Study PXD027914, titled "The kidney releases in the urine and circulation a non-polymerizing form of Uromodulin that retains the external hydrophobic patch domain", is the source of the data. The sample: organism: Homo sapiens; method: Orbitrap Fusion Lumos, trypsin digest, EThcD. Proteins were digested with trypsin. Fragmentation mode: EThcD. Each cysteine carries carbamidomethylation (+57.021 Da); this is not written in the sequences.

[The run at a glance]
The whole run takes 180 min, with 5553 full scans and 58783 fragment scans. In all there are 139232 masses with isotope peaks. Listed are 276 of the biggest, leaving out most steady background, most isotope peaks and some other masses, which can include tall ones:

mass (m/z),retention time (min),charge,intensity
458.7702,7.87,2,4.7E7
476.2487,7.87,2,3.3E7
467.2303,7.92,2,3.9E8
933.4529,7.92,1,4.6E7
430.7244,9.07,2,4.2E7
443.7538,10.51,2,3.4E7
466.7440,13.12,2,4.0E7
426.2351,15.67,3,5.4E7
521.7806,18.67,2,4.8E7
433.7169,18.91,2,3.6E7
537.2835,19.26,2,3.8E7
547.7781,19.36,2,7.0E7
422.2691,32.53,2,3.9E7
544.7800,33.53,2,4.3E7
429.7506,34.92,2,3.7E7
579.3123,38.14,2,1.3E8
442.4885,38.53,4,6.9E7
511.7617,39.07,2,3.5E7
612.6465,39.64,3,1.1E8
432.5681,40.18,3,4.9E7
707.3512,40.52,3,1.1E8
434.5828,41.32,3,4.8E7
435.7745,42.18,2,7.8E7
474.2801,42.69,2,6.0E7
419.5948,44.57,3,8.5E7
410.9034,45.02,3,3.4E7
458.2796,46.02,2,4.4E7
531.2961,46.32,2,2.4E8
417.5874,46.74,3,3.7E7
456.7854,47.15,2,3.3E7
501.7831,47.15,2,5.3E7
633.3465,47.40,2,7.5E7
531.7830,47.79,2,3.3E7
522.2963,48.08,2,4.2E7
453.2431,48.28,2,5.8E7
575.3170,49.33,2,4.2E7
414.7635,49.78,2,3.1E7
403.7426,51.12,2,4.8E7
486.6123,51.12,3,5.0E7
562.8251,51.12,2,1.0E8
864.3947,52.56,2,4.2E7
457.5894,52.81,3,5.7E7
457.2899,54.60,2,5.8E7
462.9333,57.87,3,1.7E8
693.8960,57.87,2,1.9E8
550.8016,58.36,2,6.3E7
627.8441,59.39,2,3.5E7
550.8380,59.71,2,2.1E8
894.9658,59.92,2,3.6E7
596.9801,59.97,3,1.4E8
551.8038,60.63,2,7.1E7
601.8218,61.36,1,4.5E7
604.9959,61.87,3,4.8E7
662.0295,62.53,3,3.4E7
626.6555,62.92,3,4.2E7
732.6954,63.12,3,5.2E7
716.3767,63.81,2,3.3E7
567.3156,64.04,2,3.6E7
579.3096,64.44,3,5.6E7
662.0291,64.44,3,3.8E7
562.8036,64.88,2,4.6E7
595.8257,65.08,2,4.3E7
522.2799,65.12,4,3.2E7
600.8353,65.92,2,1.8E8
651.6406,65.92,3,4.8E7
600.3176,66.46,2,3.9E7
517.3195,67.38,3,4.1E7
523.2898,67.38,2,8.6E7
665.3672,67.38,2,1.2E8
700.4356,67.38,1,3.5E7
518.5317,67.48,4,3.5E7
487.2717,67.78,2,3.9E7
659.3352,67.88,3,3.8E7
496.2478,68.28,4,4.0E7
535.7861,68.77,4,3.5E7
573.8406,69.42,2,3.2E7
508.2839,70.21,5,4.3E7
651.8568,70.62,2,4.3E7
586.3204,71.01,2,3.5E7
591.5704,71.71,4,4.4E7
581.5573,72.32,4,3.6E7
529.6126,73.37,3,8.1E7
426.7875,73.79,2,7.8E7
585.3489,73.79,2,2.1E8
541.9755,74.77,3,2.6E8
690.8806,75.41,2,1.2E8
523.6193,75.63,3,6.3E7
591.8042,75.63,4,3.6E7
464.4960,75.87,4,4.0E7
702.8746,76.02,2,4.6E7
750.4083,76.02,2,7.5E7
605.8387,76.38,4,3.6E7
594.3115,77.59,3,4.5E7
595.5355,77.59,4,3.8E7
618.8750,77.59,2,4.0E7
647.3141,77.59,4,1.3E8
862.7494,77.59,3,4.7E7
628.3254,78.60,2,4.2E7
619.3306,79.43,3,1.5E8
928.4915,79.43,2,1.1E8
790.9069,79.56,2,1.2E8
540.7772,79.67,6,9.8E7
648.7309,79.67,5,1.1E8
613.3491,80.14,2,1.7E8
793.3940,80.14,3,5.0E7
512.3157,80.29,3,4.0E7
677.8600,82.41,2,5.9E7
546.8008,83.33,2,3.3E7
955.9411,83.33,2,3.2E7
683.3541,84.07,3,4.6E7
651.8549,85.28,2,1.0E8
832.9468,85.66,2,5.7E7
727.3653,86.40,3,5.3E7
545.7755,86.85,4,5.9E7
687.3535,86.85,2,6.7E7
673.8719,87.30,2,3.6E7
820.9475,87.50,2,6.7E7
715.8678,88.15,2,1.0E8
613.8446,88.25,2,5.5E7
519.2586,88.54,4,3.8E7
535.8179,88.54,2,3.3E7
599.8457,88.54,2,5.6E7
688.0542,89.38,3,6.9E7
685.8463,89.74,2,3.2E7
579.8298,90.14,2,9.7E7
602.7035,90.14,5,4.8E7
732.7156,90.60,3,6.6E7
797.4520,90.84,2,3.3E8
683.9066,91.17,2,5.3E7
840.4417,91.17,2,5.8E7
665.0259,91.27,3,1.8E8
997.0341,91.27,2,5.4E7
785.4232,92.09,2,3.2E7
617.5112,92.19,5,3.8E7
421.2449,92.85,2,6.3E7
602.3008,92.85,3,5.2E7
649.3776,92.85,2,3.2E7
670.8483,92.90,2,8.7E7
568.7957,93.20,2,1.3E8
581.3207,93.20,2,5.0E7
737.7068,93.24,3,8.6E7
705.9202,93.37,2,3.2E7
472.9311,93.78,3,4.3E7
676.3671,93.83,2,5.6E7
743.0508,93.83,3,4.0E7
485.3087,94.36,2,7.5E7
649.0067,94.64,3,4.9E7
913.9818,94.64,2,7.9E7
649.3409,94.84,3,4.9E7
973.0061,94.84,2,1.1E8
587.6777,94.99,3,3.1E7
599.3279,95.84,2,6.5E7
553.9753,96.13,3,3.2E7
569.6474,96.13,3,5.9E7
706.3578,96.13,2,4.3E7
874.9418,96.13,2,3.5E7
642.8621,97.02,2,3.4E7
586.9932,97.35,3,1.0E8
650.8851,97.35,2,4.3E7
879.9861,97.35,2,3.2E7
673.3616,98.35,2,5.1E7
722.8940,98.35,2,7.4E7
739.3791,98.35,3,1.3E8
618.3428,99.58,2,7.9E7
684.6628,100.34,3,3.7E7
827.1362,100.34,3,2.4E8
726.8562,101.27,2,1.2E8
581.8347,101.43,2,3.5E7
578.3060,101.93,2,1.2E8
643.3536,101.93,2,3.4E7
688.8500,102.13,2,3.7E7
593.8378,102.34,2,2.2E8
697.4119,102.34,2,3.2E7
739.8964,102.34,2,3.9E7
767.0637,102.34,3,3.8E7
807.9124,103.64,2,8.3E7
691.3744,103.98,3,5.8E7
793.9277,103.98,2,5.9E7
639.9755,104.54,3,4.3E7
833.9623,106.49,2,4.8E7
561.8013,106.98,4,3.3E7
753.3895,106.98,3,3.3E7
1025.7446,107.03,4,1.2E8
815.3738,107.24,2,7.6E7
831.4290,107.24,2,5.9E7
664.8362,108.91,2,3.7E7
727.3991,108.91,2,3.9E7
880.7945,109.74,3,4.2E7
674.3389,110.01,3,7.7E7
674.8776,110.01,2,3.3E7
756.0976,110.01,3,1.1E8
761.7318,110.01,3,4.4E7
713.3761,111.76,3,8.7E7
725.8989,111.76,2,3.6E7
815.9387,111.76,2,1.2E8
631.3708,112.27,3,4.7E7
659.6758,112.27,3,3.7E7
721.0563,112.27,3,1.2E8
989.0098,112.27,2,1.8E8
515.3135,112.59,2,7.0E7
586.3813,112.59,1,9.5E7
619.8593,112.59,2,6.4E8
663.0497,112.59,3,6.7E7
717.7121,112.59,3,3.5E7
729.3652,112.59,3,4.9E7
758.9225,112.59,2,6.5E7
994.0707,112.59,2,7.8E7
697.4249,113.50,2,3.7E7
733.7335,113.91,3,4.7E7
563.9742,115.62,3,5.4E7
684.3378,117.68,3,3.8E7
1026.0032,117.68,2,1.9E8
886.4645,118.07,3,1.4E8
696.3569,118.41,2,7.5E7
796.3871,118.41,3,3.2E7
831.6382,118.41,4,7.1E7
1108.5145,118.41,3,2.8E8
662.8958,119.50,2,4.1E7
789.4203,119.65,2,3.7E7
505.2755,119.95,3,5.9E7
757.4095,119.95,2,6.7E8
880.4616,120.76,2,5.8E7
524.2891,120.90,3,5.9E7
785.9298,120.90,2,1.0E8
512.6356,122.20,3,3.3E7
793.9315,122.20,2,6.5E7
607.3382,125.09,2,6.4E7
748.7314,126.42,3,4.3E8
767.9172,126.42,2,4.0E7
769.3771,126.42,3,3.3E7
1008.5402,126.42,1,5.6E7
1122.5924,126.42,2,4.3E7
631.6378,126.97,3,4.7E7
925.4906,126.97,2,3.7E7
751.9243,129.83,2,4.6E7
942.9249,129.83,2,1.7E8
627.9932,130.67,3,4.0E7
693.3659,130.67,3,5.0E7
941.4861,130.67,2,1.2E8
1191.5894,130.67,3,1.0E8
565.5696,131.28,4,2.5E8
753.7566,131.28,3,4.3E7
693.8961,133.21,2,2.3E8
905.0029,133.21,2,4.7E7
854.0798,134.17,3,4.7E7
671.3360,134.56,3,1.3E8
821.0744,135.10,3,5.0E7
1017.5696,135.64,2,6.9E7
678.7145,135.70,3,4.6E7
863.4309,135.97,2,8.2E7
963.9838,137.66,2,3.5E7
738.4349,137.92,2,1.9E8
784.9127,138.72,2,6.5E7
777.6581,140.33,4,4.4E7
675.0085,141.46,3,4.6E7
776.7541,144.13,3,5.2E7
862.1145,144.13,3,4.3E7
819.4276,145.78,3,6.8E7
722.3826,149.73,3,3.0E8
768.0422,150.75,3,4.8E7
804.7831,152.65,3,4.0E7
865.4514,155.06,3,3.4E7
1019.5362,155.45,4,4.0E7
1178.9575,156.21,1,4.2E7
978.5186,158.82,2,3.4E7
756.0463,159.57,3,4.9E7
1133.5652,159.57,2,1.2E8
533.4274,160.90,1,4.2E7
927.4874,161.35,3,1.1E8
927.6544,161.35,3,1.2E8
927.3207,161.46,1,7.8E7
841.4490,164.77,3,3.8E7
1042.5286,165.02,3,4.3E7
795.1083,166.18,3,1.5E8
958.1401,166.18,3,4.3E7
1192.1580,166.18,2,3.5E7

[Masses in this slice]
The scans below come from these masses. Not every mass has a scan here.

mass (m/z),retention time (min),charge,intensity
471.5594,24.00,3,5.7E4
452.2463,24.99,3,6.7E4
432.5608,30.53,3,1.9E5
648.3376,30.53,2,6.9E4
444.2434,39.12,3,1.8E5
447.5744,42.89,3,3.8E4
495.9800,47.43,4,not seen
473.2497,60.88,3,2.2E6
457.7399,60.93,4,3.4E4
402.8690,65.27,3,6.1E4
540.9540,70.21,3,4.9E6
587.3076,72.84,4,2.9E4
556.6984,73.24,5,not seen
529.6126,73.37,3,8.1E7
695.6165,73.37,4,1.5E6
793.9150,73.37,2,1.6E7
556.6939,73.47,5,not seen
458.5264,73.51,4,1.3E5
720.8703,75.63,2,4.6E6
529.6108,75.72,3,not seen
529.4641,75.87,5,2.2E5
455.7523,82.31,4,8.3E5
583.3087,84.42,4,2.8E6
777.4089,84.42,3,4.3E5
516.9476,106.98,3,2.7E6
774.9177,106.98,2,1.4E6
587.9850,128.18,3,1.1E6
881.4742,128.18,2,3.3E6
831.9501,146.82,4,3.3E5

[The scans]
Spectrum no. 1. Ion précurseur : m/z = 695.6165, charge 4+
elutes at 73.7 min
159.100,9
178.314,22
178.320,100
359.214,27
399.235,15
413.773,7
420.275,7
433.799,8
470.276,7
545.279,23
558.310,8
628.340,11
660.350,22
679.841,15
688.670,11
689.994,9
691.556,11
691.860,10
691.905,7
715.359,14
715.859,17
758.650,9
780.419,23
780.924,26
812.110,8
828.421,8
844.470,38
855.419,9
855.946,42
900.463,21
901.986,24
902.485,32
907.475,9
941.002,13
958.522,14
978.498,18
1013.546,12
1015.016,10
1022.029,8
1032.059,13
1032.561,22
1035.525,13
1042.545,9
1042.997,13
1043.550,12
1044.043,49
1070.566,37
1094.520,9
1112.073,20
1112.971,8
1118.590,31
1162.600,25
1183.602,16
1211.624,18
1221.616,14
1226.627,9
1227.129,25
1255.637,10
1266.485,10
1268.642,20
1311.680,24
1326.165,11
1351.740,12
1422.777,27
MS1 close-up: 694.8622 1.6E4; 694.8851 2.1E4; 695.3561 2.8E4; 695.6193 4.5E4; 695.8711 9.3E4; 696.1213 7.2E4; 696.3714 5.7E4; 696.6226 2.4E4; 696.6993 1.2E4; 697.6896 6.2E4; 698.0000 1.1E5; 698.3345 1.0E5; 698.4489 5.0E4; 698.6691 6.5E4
Ranked matches:
1. RANGENGALLGAPIAHKDLFCTQGIR: confident
Marked peaks: z1 159.100, c3 359.214, c5 545.279, z5 558.310, z11^2+ 679.841, z12^2+ 715.359, z12^2+ 13C 715.859, c16^2+ 780.419, c16^2+ 13C 780.924, c17^2+ 844.470, z15^2+ 855.946, c9 900.463, c18^2+ 901.986, c18^2+ 13C 902.485, z17^2+ 941.002, c19^2+ 958.522, z8 978.498, c10 1013.546, c20^2+ 1032.059, y19-17^2+ 1032.561, b11-18 1035.525, c11 1070.566, c21^2+ 1112.073, z21^2+ 1118.590, c22^2+ 1162.600, z23^2+ 1211.624, c23^2+ 1226.627, c23^2+ 13C 1227.129, z24^2+ 1268.642, c25^2+ 1311.680, c14 1351.740, c15 1422.777

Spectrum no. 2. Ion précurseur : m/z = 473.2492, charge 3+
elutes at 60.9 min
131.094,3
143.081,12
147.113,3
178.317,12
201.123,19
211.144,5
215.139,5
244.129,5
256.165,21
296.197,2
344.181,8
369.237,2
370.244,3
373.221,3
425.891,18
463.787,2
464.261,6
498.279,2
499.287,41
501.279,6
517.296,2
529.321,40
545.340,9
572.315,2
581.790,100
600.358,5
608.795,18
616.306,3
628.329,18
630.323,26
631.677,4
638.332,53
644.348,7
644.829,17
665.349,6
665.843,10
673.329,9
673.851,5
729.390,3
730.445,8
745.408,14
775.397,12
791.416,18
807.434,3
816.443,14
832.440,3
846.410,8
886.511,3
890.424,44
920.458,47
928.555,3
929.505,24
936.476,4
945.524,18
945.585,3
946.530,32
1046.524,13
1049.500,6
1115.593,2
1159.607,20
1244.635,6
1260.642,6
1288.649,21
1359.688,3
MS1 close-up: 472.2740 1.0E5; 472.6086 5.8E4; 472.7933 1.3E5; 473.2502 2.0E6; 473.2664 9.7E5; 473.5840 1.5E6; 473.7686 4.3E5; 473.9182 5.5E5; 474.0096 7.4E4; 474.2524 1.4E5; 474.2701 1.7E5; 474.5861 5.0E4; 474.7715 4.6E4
Ranked matches:
1. AALPEEFDRIEK: confident
Marked peaks: z1 131.094, b2 143.081, y1 147.113, LP internal 211.144, b3 256.165, c4-1 369.237, c4 370.244, z3 373.221, y10^3+ 425.891, c5-1 498.279, c5 499.287, z4 529.321, y4 545.340, y9^2+ 581.790, c6 628.329, z10^2+ 630.323, y10^2+ 638.332, z5 644.348, c11^2+ 644.829, z11^2+ 665.843, y11^2+ 673.851, c7 775.397, z6 791.416, y6 807.434, c8 890.424, z7 920.458, y7 936.476, c9 1046.524, z8 1049.500, c10 1159.607, z10+1 1260.642, c11 1288.649

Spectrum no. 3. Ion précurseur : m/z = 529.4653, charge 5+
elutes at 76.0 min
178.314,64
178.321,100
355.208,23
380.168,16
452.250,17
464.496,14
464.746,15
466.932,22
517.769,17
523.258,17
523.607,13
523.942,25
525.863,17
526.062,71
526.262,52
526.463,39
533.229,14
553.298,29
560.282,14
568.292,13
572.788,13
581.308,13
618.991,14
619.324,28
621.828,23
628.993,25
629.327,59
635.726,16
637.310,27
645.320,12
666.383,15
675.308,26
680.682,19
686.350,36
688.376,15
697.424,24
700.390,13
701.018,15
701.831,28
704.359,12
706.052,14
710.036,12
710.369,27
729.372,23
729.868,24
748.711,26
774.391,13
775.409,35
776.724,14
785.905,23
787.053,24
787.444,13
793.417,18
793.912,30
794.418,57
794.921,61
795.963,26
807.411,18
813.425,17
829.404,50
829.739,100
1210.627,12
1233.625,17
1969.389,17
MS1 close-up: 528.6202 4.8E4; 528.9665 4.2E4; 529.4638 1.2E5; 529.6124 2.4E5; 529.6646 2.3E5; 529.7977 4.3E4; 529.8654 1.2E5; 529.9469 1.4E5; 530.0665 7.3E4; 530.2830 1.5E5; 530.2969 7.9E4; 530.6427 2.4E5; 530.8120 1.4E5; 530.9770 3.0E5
Ranked matches:
1. HYLEDTPQLKEEIKDLSADDQR: confident
Marked peaks: b6^2+ 380.168, prec-18^5+ 525.863, prec-17^5+ 526.062, prec-17^5+ 13C 526.262, prec-17^5+ 13C2 526.463, y4 533.229, c4 560.282, z10^2+ 572.788, c14^3+ 581.308, c10^2+ 621.828, y16^3+ 628.993, z11^2+ 637.310, y11^2+ 645.320, c5 675.308, b17^3+ 680.682, c11^2+ 686.350, y18^3+ 701.018, z12^2+ 701.831, b18^3+ 704.359, c18^3+ 710.036, c18^3+ 13C 710.369, c13^2+ 807.411, c21^3+ 829.404, c21^3+ 13C 829.739

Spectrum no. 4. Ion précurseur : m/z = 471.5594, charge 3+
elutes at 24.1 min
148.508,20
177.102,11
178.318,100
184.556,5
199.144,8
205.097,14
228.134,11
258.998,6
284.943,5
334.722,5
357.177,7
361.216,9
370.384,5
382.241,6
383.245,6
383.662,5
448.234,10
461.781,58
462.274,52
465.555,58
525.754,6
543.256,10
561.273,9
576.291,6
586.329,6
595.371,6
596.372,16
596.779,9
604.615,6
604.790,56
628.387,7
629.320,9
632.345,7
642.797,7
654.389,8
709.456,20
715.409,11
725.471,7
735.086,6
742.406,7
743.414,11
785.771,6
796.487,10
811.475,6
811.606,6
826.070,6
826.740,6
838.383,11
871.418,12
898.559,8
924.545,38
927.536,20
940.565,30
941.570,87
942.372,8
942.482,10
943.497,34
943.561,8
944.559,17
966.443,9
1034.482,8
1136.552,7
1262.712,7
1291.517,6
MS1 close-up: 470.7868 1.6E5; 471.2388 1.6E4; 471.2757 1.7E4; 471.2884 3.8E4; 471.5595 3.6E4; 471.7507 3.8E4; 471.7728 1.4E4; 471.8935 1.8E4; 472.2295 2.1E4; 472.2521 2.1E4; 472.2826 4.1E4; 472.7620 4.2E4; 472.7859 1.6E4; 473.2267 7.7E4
Ranked matches:
1. GFSAYAHSQVAM[Oxidation]K: confident
Marked peaks: a2 177.102, b2 205.097, z4 448.234, prec-18^3+ 465.555, y9^2+ 525.754, c5 543.256, y10^2+ 561.273, z5 576.291, z11^2+ 596.779, y11^2+ 604.790, c8 838.383, z8 871.418, c9 966.443, z9 1034.482, c11 1136.552

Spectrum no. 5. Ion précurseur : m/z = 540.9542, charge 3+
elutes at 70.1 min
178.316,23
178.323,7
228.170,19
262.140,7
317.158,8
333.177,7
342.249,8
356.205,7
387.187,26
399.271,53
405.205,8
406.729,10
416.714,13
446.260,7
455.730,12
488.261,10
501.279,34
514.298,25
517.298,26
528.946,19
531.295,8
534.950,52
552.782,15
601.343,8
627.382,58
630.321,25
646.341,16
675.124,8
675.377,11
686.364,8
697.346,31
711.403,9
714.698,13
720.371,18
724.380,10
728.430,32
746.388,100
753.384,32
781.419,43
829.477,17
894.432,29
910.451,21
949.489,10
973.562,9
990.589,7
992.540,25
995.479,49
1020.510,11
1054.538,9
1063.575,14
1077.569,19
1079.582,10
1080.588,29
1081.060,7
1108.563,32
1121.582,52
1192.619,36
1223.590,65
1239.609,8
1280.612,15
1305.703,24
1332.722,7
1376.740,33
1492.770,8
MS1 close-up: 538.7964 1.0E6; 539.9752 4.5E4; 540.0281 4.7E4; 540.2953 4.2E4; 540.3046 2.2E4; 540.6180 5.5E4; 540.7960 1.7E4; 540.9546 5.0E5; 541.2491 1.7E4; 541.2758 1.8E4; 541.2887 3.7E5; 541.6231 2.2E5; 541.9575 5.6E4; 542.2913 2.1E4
Ranked matches:
1. VKPGDLTTYEALADK: confident
Marked peaks: b2 228.170, y2 262.140, z3 317.158, y3 333.177, c3 342.249, b7^2+ 356.205, GDLT internal 387.187, c4 399.271, y7^2+ 405.205, b8^2+ 406.729, y4 446.260, y8^2+ 455.730, b9^2+ 488.261, z5 501.279, c5 514.298, y5 517.298, prec-18^3+ 534.950, b10^2+ 552.782, c6 627.382, z6 630.321, y6 646.341, y13^2+ 697.346, b7 711.403, c7 728.430, c14^2+ 746.388, z14^2+ 753.384, c8 829.477, z8 894.432, y8 910.451, c9 992.540, z9 995.479, z10 1108.563, c10 1121.582, c11 1192.619, z11 1223.590, y11 1239.609, z12 1280.612, c12 1305.703, c13 1376.740

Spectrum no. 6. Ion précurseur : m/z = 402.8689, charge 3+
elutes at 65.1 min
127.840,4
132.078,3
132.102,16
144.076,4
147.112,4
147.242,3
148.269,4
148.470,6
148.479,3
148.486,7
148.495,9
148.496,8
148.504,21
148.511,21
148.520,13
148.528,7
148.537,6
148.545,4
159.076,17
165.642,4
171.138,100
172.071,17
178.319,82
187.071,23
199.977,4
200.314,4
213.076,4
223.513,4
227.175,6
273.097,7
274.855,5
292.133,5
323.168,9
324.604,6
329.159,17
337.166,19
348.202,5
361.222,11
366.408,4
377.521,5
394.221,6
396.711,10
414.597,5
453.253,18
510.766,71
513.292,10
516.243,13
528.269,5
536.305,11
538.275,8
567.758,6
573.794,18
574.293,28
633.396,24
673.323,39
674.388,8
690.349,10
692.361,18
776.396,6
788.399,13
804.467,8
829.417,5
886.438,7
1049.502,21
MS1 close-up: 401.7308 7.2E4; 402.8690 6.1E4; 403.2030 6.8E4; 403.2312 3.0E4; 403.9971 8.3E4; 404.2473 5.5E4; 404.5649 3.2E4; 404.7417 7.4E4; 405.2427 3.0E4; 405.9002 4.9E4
Ranked matches:
1. DADILFHGYR: confident
Marked peaks: a2 159.076, b2 187.071, z2+1 323.168, y6^2+ 396.711, y7^2+ 453.253, y8^2+ 510.766, z4 516.243, b5 528.269, z9^2+ 538.275, c6 692.361, z6 776.396, c7 829.417, c8 886.438, c9 1049.502

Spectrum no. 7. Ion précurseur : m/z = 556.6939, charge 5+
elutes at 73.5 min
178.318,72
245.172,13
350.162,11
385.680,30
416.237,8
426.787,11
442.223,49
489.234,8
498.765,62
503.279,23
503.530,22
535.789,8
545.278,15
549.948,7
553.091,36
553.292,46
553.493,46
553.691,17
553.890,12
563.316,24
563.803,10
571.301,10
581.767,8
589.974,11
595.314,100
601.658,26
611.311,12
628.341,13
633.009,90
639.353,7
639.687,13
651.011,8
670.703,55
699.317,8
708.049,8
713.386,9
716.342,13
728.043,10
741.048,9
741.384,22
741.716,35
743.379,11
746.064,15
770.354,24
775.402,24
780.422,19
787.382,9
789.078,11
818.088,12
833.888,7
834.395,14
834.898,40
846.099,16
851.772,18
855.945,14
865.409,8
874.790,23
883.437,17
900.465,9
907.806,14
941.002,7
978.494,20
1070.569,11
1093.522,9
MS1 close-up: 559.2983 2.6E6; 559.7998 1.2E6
Same neutral mass as scan 1, at another charge and at about the same time. The peaks in common include that scan's c5, c9, c11, c16^2+, z8, z15^2+ and z17^2+.
Ranked matches:
1. RANGENGALLGAPIAHKDLFCTQGIR: confident
Marked peaks: c2 245.172, b7^2+ 350.162, b8^2+ 385.680, c4 416.237, b9^2+ 442.223, b10^2+ 498.765, c11^2+ 535.789, c5 545.278, prec-18^5+ 553.091, prec-17^5+ 553.292, prec-17^5+ 13C 553.493, prec-17^5+ 13C2 553.691, prec-17^5+ 13C3 553.890, c17^3+ 563.316, c12^2+ 571.301, z16^3+ 589.974, y16^3+ 595.314, c18^3+ 601.658, y17^3+ 633.009, c19^3+ 639.353, c19^3+ 13C 639.687, y18^3+ 670.703, b7 699.317, z20^3+ 708.049, y20^3+ 713.386, c7 716.342, c21^3+ 741.716, z21^3+ 746.064, b8 770.354, c22^3+ 775.402, c16^2+ 780.422, c8 787.382, z22^3+ 789.078, c23^3+ 818.088, z24^3+ 846.099, z15^2+ 855.945, z7 865.409, c25^3+ 874.790, b9 883.437, c9 900.465, z17^2+ 941.002, z8 978.494, c11 1070.569, z9 1093.522

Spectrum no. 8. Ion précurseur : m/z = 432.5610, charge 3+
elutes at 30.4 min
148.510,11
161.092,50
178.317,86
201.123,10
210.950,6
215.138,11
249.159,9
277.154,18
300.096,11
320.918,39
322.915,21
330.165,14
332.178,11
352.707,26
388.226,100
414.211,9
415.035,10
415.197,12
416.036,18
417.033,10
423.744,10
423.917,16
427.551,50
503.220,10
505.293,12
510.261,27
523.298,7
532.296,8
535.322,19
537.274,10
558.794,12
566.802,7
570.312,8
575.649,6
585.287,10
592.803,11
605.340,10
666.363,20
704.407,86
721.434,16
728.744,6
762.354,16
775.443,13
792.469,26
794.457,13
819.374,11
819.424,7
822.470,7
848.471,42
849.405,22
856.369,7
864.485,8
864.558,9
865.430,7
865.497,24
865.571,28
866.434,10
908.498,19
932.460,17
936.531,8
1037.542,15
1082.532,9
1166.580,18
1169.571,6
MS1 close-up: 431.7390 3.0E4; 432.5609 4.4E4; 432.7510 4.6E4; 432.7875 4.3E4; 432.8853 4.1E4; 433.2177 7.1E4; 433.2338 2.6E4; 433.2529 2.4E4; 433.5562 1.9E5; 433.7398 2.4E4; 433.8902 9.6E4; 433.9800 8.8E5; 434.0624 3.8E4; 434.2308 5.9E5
Ranked matches:
1. YLALGMKNEEK: confident
Marked peaks: a2 249.159, b2 277.154, z4 503.220, y9^2+ 510.261, c5 535.322, z10^2+ 558.794, y10^2+ 566.802, c6 666.363, z6 762.354, c7 794.457, z7 819.374, c8 908.498, z8 932.460, c9 1037.542, c10 1166.580

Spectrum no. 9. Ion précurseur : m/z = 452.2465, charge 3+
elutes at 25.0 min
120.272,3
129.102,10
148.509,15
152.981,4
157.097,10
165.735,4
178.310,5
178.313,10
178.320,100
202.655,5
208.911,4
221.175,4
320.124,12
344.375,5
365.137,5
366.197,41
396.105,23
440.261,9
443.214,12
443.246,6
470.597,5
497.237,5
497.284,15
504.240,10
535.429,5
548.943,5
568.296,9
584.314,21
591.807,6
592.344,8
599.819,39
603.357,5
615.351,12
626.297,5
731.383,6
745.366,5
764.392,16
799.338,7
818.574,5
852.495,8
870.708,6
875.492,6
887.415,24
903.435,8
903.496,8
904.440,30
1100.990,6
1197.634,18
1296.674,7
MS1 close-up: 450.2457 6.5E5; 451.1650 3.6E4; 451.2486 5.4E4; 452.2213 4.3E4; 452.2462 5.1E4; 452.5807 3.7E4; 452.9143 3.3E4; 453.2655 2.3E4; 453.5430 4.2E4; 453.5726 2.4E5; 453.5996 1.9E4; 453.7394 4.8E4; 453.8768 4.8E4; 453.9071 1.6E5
Ranked matches:
1. GVDSQLFHPAKR: unlikely
Marked peaks: a2 129.102, b2 157.097, c5 504.240, z10^2+ 591.807, z5 592.344, y10^2+ 599.819, c7 764.392, z7 852.495, c11 1197.634

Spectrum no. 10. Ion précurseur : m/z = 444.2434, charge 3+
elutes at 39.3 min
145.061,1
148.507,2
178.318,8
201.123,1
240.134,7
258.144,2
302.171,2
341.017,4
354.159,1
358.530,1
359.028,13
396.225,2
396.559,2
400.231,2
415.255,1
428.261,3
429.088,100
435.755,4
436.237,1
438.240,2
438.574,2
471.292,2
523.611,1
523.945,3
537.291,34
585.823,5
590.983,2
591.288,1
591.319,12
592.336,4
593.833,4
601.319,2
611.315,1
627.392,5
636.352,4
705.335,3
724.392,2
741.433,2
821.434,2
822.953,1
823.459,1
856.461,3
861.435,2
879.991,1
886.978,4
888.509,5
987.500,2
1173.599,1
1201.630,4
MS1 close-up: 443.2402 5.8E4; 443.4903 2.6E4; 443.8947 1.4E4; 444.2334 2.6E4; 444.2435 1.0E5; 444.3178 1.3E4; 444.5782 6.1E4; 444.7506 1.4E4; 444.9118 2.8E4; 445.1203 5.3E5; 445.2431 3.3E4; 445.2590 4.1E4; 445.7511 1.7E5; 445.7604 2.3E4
Ranked matches:
1. GSIPVRNDMLTK: confident
Marked peaks: b2 145.061, b3-18 240.134, b3 258.144, y9^3+ 358.530, y10^3+ 396.225, y10^3+ 13C 396.559, prec-18^3+ 438.240, prec-18^3+ 13C 438.574, c5 471.292, y9^2+ 537.291, z10^2+ 585.823, z5 591.288, y10^2+ 593.833, c11^2+ 601.319, c6 627.392, z6 705.335, c7 741.433, c8 856.461, z7 861.435, c9 987.500, c11 1201.630

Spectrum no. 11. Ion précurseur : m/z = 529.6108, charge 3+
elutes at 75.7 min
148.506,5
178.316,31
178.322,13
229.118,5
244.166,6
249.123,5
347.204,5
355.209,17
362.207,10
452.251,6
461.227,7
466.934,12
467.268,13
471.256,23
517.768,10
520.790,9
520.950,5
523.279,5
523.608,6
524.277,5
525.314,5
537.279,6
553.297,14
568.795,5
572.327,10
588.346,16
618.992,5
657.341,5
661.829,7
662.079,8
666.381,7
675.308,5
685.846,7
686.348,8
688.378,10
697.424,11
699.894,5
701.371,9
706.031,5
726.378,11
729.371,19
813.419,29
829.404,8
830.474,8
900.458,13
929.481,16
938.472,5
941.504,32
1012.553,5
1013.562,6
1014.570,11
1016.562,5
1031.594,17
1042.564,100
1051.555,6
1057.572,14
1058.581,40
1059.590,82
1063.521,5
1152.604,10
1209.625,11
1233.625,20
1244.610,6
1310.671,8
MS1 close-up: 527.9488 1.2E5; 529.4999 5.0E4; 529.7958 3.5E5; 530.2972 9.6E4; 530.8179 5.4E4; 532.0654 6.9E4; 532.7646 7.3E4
Ranked matches:
1. ISHLGYSYITGTFK: confident
Marked peaks: c3 355.209, y4 452.251, b8^2+ 461.227, b9^2+ 517.768, prec-18^3+ 523.608, c5 525.314, z5 537.279, y5 553.297, y6 666.381, z12^2+ 685.846, z12^2+ 13C 686.348, c6 688.378, c13^2+ 729.371, z7 813.419, z8 900.458, c8 938.472, c9 1051.555, z9 1063.521, c10 1152.604, c11 1209.625, z11 1233.625, c12 1310.671

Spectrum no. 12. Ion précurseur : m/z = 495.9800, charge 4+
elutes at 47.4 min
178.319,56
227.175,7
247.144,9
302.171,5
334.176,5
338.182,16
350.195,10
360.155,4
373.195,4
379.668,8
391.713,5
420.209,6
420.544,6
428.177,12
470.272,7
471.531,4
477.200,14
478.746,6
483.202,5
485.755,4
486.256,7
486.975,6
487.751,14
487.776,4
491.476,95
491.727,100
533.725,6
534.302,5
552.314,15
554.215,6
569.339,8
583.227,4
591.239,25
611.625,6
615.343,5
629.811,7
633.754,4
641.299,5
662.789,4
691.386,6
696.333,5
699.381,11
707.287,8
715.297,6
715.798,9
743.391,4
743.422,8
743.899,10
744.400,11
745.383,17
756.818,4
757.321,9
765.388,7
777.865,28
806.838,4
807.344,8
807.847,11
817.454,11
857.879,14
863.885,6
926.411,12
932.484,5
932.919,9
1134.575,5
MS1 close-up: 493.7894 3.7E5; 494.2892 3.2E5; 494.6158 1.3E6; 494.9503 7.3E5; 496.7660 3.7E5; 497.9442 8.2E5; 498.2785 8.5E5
Ranked matches:
1. THITVFTDTTCPYCHK: confident
Marked peaks: VF internal 247.144, b6^2+ 350.195, b7-18^2+ 391.713, c4 470.272, y11^3+ 477.200, y7^2+ 483.202, prec-18^4+ 491.476, prec-17^4+ 491.727, y8^2+ 533.725, b5-18 534.302, b5 552.314, c5 569.339, z9^2+ 583.227, z10^2+ 633.754, c12^2+ 696.333, b6 699.381, z11^2+ 707.287, y11^2+ 715.297, y11^2+ 13C 715.798, z12^2+ 756.818, c13^2+ 777.865, y13-17^2+ 806.838, z13^2+ 807.344, z13^2+ 13C 807.847, c7 817.454, c14^2+ 857.879, z14^2+ 863.885, c15^2+ 926.411, c8 932.484, c10 1134.575

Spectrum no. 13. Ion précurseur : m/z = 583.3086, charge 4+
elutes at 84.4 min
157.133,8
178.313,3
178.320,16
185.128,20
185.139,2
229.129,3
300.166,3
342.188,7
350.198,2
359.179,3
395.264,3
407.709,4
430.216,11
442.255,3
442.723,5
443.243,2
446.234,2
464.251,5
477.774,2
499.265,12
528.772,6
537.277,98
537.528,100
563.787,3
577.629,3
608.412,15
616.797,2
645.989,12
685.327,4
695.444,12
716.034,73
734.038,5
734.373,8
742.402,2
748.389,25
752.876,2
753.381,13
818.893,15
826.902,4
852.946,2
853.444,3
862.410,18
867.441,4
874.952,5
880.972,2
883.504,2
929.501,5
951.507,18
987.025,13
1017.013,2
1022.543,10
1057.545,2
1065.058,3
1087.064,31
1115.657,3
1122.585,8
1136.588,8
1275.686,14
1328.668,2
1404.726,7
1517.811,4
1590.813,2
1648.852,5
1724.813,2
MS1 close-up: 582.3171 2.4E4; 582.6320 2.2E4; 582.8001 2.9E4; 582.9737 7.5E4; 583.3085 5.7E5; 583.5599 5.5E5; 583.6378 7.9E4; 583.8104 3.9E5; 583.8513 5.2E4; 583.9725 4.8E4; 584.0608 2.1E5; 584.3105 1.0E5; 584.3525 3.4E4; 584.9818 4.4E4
Ranked matches:
1. ALPLPVSVPSHCELMRPAAER: confident
Marked peaks: a2 157.133, b2 185.128, z6^2+ 342.188, y6^2+ 350.198, z3 359.179, b4 395.264, z7^2+ 407.709, z4 430.216, y4 446.234, z8^2+ 464.251, z9^2+ 528.772, y19^4+ 537.277, y19^4+ 13C 537.528, c6 608.412, y10^2+ 616.797, y17^3+ 645.989, y11^2+ 685.327, c7 695.444, y19^3+ 716.034, z20^3+ 748.389, z14^2+ 818.893, y14^2+ 826.902, z15^2+ 862.410, c17^2+ 951.507, c18^2+ 987.025, z18^2+ 1017.013, c19^2+ 1022.543, z9+1 1057.545, c20^2+ 1087.064, c11 1115.657, c12 1275.686, c13 1404.726, c14 1517.811, c15 1648.852, z15+1 1724.813

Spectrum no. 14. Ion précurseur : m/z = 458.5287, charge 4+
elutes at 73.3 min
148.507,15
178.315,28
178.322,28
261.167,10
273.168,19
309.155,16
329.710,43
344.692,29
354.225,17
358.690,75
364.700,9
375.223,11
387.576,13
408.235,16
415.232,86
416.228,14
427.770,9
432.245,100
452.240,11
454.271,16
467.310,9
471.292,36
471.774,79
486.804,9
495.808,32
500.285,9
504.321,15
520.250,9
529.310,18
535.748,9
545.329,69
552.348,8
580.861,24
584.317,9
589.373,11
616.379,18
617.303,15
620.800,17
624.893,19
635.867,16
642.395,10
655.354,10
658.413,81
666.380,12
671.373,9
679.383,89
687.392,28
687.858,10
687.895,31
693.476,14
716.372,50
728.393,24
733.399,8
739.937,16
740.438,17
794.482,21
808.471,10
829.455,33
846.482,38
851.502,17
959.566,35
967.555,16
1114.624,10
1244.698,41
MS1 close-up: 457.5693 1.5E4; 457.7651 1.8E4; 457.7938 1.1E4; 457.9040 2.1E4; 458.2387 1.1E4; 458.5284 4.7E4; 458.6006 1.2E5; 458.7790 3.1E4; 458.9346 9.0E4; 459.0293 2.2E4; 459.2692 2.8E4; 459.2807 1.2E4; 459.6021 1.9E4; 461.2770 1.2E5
Ranked matches:
1. KAHLLILGGSLGAEPLNK: probable
Marked peaks: c3 354.225, y7^2+ 364.700, b12^3+ 387.576, b14^3+ 454.271, c4 467.310, y4 471.292, b10-18^2+ 486.804, b10^2+ 495.808, c10^2+ 504.321, b11^2+ 552.348, b12^2+ 580.861, z5 584.317, c12^2+ 589.373, b13^2+ 616.379, c13^2+ 624.893, z6 655.354, y6 671.373, c6 693.476, y7 728.393, z15^2+ 739.937, z15^2+ 13C 740.438, c16^2+ 794.482, z16^2+ 808.471, c17^2+ 851.502
Further peaks fit a co-eluting peptide: SRFEPVLIGIDK [z=3] - y3 375.223, y4 432.245, b4 520.250, y5 545.329, b5 617.303, y6 658.413, b6 716.372, b7 829.455

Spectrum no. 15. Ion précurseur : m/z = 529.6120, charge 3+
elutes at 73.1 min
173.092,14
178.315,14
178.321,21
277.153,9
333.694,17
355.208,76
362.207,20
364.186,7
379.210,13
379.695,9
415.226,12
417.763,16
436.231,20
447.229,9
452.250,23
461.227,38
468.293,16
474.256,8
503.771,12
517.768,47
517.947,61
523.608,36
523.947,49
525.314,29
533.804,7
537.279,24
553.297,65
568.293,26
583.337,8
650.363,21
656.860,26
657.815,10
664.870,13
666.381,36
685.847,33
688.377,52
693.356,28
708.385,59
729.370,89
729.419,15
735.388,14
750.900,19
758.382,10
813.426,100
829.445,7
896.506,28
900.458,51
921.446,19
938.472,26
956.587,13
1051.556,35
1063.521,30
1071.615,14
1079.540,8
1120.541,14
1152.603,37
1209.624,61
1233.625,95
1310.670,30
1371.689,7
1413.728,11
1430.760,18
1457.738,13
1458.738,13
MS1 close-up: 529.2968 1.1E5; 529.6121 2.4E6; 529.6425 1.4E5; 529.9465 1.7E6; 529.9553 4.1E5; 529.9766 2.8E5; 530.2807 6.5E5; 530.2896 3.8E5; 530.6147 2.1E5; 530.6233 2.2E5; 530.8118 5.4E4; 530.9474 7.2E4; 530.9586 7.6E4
The same precursor as scan 11, but 3 min earlier. Recurring here: that scan's y5, y6, z5, z7, z8, z9, z11 and z12^2+.
Ranked matches:
1. ISHLGYSYITGTFK: confident
Marked peaks: y5^2+ 277.153, y6^2+ 333.694, c3 355.208, SYI internal 364.186, z3 379.210, b7^2+ 379.695, y7^2+ 415.226, z4 436.231, y4 452.250, b8^2+ 461.227, c4 468.293, b9^2+ 517.768, prec-18^3+ 523.608, prec-18^3+ 13C 523.947, c5 525.314, z5 537.279, y5 553.297, b10^2+ 568.293, z6 650.363, y6 666.381, z12^2+ 685.847, c6 688.377, c13^2+ 729.370, b7 758.382, z7 813.426, y7 829.445, z8 900.458, b8 921.446, c8 938.472, c9 1051.556, z9 1063.521, y9 1079.540, z10 1120.541, c10 1152.603, c11 1209.624, z11 1233.625, c12 1310.670, z12+1 1371.689, c13 1457.738, c13 13C 1458.738

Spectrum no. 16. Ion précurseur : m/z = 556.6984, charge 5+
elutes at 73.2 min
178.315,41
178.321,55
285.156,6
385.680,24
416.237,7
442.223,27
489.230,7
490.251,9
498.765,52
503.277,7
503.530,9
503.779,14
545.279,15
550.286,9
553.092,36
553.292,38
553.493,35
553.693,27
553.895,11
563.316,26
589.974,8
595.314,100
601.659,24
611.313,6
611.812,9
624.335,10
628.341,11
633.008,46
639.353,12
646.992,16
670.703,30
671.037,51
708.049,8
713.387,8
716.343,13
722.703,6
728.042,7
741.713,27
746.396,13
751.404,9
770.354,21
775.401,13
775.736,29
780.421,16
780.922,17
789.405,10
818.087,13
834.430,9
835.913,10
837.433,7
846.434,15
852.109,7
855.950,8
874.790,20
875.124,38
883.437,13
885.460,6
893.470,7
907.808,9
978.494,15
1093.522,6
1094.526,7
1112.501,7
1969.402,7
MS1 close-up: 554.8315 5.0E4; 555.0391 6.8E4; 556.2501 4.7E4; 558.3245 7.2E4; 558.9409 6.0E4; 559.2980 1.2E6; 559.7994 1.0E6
Same neutral mass as scan 1, in a different charge state and at about the same time. Shared peaks include scan 1's c5, c16^2+, z8 and z15^2+.
Ranked matches:
1. RANGENGALLGAPIAHKDLFCTQGIR: probable
Marked peaks: b8^2+ 385.680, c4 416.237, b9^2+ 442.223, b10-17^2+ 490.251, b10^2+ 498.765, c5 545.279, prec-18^5+ 553.092, prec-17^5+ 553.292, prec-17^5+ 13C 553.493, prec-17^5+ 13C2 553.693, prec-17^5+ 13C3 553.895, c17^3+ 563.316, z16^3+ 589.974, y16^3+ 595.314, c18^3+ 601.659, y17^3+ 633.008, c19^3+ 639.353, y18^3+ 670.703, y18^3+ 13C 671.037, z20^3+ 708.049, y20^3+ 713.387, c7 716.343, c21^3+ 741.713, y21^3+ 751.404, b8 770.354, c22^3+ 775.401, c22^3+ 13C 775.736, c16^2+ 780.421, c16^2+ 13C 780.922, c23^3+ 818.087, z15^2+ 855.950, c25^3+ 874.790, y25^3+ 875.124, b9 883.437, b18^2+ 893.470, z8 978.494, z9 1093.522, z9+1 1094.526

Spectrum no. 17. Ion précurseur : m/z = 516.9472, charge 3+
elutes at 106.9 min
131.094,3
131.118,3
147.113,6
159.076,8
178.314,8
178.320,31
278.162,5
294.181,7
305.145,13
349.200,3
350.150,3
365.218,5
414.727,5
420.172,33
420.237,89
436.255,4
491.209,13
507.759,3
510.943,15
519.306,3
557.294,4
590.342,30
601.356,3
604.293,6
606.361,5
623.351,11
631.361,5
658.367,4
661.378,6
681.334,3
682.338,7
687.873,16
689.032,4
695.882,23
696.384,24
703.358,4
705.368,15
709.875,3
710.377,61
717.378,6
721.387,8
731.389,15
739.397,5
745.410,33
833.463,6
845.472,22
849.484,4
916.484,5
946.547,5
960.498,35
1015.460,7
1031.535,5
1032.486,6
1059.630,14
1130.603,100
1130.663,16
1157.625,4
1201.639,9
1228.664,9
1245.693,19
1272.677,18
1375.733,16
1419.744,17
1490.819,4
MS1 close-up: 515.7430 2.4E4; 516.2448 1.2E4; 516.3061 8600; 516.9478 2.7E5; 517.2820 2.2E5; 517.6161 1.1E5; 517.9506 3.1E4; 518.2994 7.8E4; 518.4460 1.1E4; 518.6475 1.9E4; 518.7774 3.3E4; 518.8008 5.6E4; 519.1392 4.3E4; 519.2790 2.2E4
Ranked matches:
1. ASEDALLKDAVAAFK: confident
Marked peaks: z1 131.094, y1 147.113, b2 159.076, z2 278.162, y2 294.181, c3 305.145, z3 349.200, y3 365.218, b8^2+ 414.727, c4 420.172, z4 420.237, y4 436.255, c5 491.209, b10^2+ 507.759, prec-18^3+ 510.943, z5 519.306, b11^2+ 557.294, z6 590.342, c6 604.293, y6 606.361, z12^2+ 623.351, y12^2+ 631.361, b7-18 682.338, z13^2+ 687.873, y13^2+ 695.882, y13^2+ 13C 696.384, z7 705.368, c14^2+ 710.377, c7 717.378, y7 721.387, z14^2+ 731.389, y14^2+ 739.397, z8 833.463, c8 845.472, y8 849.484, z9 946.547, c9 960.498, c10 1031.535, z10 1059.630, c11 1130.603, z11 1130.663, c12 1201.639, z12 1245.693, c13 1272.677, c14 1419.744

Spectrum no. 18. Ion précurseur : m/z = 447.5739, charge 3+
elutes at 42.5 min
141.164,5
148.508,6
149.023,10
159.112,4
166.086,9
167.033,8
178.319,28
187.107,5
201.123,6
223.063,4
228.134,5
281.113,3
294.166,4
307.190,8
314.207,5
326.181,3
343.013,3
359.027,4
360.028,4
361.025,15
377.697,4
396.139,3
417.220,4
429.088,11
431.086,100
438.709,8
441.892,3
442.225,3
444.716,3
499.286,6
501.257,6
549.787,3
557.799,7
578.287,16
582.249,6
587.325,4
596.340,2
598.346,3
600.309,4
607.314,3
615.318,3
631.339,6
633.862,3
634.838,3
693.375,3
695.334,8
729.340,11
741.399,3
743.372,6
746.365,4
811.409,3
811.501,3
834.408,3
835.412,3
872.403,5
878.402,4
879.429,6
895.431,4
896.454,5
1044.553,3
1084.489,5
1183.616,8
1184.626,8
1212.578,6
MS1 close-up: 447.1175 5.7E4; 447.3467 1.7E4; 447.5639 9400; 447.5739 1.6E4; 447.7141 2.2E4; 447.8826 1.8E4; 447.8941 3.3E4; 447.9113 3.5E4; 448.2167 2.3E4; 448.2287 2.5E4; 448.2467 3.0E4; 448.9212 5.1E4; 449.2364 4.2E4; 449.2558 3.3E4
Ranked matches: not identified

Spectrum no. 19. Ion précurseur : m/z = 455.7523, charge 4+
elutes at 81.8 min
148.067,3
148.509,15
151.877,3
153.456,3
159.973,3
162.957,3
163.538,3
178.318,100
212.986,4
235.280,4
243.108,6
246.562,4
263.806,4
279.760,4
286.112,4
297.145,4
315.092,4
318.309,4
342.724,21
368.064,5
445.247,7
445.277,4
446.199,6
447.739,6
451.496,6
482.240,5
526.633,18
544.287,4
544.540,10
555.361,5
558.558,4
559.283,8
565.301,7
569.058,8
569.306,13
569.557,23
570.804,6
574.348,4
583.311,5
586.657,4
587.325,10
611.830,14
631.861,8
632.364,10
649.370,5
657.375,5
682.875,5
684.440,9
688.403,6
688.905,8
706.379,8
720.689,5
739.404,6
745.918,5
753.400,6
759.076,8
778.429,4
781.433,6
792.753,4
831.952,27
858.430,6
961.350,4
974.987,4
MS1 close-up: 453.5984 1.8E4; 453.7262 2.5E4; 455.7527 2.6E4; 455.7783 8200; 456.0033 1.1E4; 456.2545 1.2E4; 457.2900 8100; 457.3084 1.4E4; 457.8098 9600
Ranked matches:
1. NQADLDALKVHMPVIR: likely
2. NQADIDALKVHMPVIR: unlikely
Marked peaks (top candidate): b2 243.108, c4 446.199, prec-17^4+ 451.496, y14^3+ 526.633, c5 559.283, z10^2+ 574.348, c11^2+ 611.830, z11^2+ 631.861, z11^2+ 13C 632.364, z12^2+ 688.403, z12^2+ 13C 688.905, z13^2+ 745.918, z14^2+ 781.433, c15^2+ 831.952, c8 858.430

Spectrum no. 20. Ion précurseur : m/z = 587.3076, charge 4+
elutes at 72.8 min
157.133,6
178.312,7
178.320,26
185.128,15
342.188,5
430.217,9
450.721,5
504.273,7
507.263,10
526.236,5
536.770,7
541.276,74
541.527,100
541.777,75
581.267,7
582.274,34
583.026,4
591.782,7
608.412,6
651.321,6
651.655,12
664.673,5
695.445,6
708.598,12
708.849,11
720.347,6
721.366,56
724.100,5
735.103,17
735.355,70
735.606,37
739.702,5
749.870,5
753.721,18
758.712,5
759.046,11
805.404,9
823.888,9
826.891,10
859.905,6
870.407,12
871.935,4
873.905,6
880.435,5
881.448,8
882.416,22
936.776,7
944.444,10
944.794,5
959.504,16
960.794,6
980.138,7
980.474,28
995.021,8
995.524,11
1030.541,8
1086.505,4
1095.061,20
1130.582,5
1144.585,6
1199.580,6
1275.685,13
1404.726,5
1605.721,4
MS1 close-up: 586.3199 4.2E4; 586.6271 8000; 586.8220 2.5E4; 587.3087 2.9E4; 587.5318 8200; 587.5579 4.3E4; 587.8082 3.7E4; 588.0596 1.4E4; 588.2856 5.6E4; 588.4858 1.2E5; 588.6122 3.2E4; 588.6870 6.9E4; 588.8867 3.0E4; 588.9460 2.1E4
Compared with scan 13, this peptide measures about 16.00 Da heavier. The peaks in common include scan 13's b2, c6, c7, c12, c13, z4 and z6^2+. Shifted by that mass, divided by the ion's charge: scan 13's c18^2+ to 995.021, c19^2+ to 1030.541, c20^2+ to 1095.061, y17^3+ to 651.321, y19^3+ to 721.366.
Ranked matches:
1. ALPLPVSVPSHCELM[Oxidation]RPAAER: confident
Marked peaks: a2 157.133, b2 185.128, z6^2+ 342.188, z4 430.217, z9^2+ 536.770, y19^4+ 541.276, y19^4+ 13C 541.527, y19^4+ 13C2 541.777, c6 608.412, y17^3+ 651.321, y17^3+ 13C 651.655, c7 695.445, y19^3+ 721.366, z20^3+ 753.721, z14^2+ 826.891, z15^2+ 870.407, y8 959.504, c18^2+ 995.021, c18^2+ 13C 995.524, c19^2+ 1030.541, c20^2+ 1095.061, c12 1275.685, c13 1404.726

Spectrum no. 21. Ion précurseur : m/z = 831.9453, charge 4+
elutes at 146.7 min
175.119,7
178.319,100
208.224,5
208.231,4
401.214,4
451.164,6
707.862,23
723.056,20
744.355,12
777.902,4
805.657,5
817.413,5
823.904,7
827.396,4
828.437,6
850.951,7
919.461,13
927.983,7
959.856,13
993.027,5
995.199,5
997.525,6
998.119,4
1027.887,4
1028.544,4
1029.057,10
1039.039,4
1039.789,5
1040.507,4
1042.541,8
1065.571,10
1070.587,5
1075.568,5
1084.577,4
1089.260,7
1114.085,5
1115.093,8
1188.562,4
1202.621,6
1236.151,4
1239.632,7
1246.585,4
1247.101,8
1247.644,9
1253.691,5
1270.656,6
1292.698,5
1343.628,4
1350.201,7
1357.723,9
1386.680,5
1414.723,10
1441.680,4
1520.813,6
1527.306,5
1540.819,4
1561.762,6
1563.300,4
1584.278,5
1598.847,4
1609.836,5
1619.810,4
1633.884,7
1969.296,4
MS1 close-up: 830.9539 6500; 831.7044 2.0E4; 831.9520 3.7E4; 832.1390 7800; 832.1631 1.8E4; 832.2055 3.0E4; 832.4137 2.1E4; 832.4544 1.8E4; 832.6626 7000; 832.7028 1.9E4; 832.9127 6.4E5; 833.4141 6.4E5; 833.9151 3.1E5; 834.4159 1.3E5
Ranked matches:
1. ALAAGIHVPEMYGVISTEKEIDKLDEIIGGR: possible
2. AIAAGIHVPEMYGVISTEKEIDKLDEIIGGR: possible
Marked peaks (top candidate): y1 175.119, c19^2+ 993.027, z19^2+ 1028.544, c21^2+ 1114.085, y22-17^2+ 1239.632, c12 1270.656, y12 1357.723, y25^2+ 1414.723, c28^2+ 1527.306, z14 1598.847, b16 1609.836

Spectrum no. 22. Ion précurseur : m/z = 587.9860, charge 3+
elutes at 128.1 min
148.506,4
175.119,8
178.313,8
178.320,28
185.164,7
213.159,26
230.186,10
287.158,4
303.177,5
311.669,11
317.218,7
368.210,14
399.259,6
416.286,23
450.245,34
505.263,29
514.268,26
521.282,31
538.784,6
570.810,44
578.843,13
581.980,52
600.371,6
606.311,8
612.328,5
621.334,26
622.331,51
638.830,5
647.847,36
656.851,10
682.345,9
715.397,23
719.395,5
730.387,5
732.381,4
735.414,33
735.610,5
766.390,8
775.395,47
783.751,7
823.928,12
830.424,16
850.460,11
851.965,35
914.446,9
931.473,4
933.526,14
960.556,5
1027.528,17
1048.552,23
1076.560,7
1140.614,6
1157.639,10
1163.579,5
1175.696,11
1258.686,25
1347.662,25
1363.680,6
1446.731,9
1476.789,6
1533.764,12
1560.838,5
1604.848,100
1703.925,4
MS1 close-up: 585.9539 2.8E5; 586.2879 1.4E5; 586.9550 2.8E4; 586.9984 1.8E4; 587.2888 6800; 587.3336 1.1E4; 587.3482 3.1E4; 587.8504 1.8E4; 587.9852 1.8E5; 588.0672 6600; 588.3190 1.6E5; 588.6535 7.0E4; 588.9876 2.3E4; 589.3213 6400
Ranked matches:
1. VISVSPDDTLLTAFQR: confident
Marked peaks: y1 175.119, a2 185.164, b2 213.159, c2 230.186, z2 287.158, y2 303.177, y5^2+ 311.669, c3 317.218, y6^2+ 368.210, b4 399.259, c4 416.286, y3 450.245, z4 505.263, y4 521.282, prec-18^3+ 581.980, c6 600.371, z5 606.311, y5 622.331, y11^2+ 638.830, y12^2+ 682.345, c7 715.397, z6 719.395, y6 735.414, y14-18^2+ 766.390, y14^2+ 775.395, z15^2+ 823.928, c8 830.424, b9 914.446, c9 931.473, z8 933.526, b10 1027.528, z9 1048.552, b11 1140.614, c11 1157.639, z10 1163.579, c12 1258.686, z12 1347.662, y12 1363.680, z13 1446.731, c14 1476.789, z14 1533.764, c15 1604.848

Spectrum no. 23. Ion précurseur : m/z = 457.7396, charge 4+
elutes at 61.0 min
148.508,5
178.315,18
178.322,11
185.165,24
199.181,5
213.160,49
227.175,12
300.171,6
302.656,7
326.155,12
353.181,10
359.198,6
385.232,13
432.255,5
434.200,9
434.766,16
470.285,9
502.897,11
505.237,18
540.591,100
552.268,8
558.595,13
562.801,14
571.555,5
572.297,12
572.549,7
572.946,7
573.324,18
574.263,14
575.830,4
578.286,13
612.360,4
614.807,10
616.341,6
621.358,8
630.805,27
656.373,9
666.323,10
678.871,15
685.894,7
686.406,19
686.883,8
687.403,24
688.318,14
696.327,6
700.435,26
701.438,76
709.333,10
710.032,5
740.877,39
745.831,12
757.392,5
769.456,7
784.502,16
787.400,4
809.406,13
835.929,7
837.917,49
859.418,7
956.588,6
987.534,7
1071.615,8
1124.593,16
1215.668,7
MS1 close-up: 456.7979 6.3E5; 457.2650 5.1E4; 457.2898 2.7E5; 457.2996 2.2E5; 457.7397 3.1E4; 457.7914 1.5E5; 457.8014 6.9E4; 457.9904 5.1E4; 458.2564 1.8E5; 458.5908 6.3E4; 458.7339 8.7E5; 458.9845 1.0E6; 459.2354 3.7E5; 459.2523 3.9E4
Ranked matches:
1. SKDGVLFALHDDNLQR: possible
Marked peaks: y10^2+ 614.807, y13-17^2+ 740.877, c15^2+ 835.929

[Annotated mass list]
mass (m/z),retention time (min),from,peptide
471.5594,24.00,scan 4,GFSAYAHSQVAM[Oxidation]K
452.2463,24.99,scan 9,GVDSQLFHPAKR (only a guess)
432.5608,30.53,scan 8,YLALGMKNEEK
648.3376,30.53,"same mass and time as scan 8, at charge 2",YLALGMKNEEK
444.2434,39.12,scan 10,GSIPVRNDMLTK
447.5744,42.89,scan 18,not assigned
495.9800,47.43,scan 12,THITVFTDTTCPYCHK
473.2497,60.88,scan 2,AALPEEFDRIEK
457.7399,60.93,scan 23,SKDGVLFALHDDNLQR (uncertain)
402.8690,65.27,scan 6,DADILFHGYR
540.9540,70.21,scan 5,VKPGDLTTYEALADK
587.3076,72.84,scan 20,ALPLPVSVPSHCELM[Oxidation]RPAAER
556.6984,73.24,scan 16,RANGENGALLGAPIAHKDLFCTQGIR
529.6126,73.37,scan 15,ISHLGYSYITGTFK
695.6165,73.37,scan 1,RANGENGALLGAPIAHKDLFCTQGIR
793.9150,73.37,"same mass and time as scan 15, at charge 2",ISHLGYSYITGTFK
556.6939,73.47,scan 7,RANGENGALLGAPIAHKDLFCTQGIR
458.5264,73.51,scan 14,KAHLLILGGSLGAEPLNK
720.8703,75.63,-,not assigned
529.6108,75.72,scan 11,ISHLGYSYITGTFK
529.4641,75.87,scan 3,HYLEDTPQLKEEIKDLSADDQR
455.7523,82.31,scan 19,NQADLDALKVHMPVIR (I or L uncertain)
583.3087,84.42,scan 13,ALPLPVSVPSHCELMRPAAER
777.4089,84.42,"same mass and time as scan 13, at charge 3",ALPLPVSVPSHCELMRPAAER
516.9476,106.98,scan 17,ASEDALLKDAVAAFK
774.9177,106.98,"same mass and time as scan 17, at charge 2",ASEDALLKDAVAAFK
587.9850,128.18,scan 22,VISVSPDDTLLTAFQR
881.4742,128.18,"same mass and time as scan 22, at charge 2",VISVSPDDTLLTAFQR
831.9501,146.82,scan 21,ALAAGIHVPEMYGVISTEKEIDKLDEIIGGR (I or L uncertain)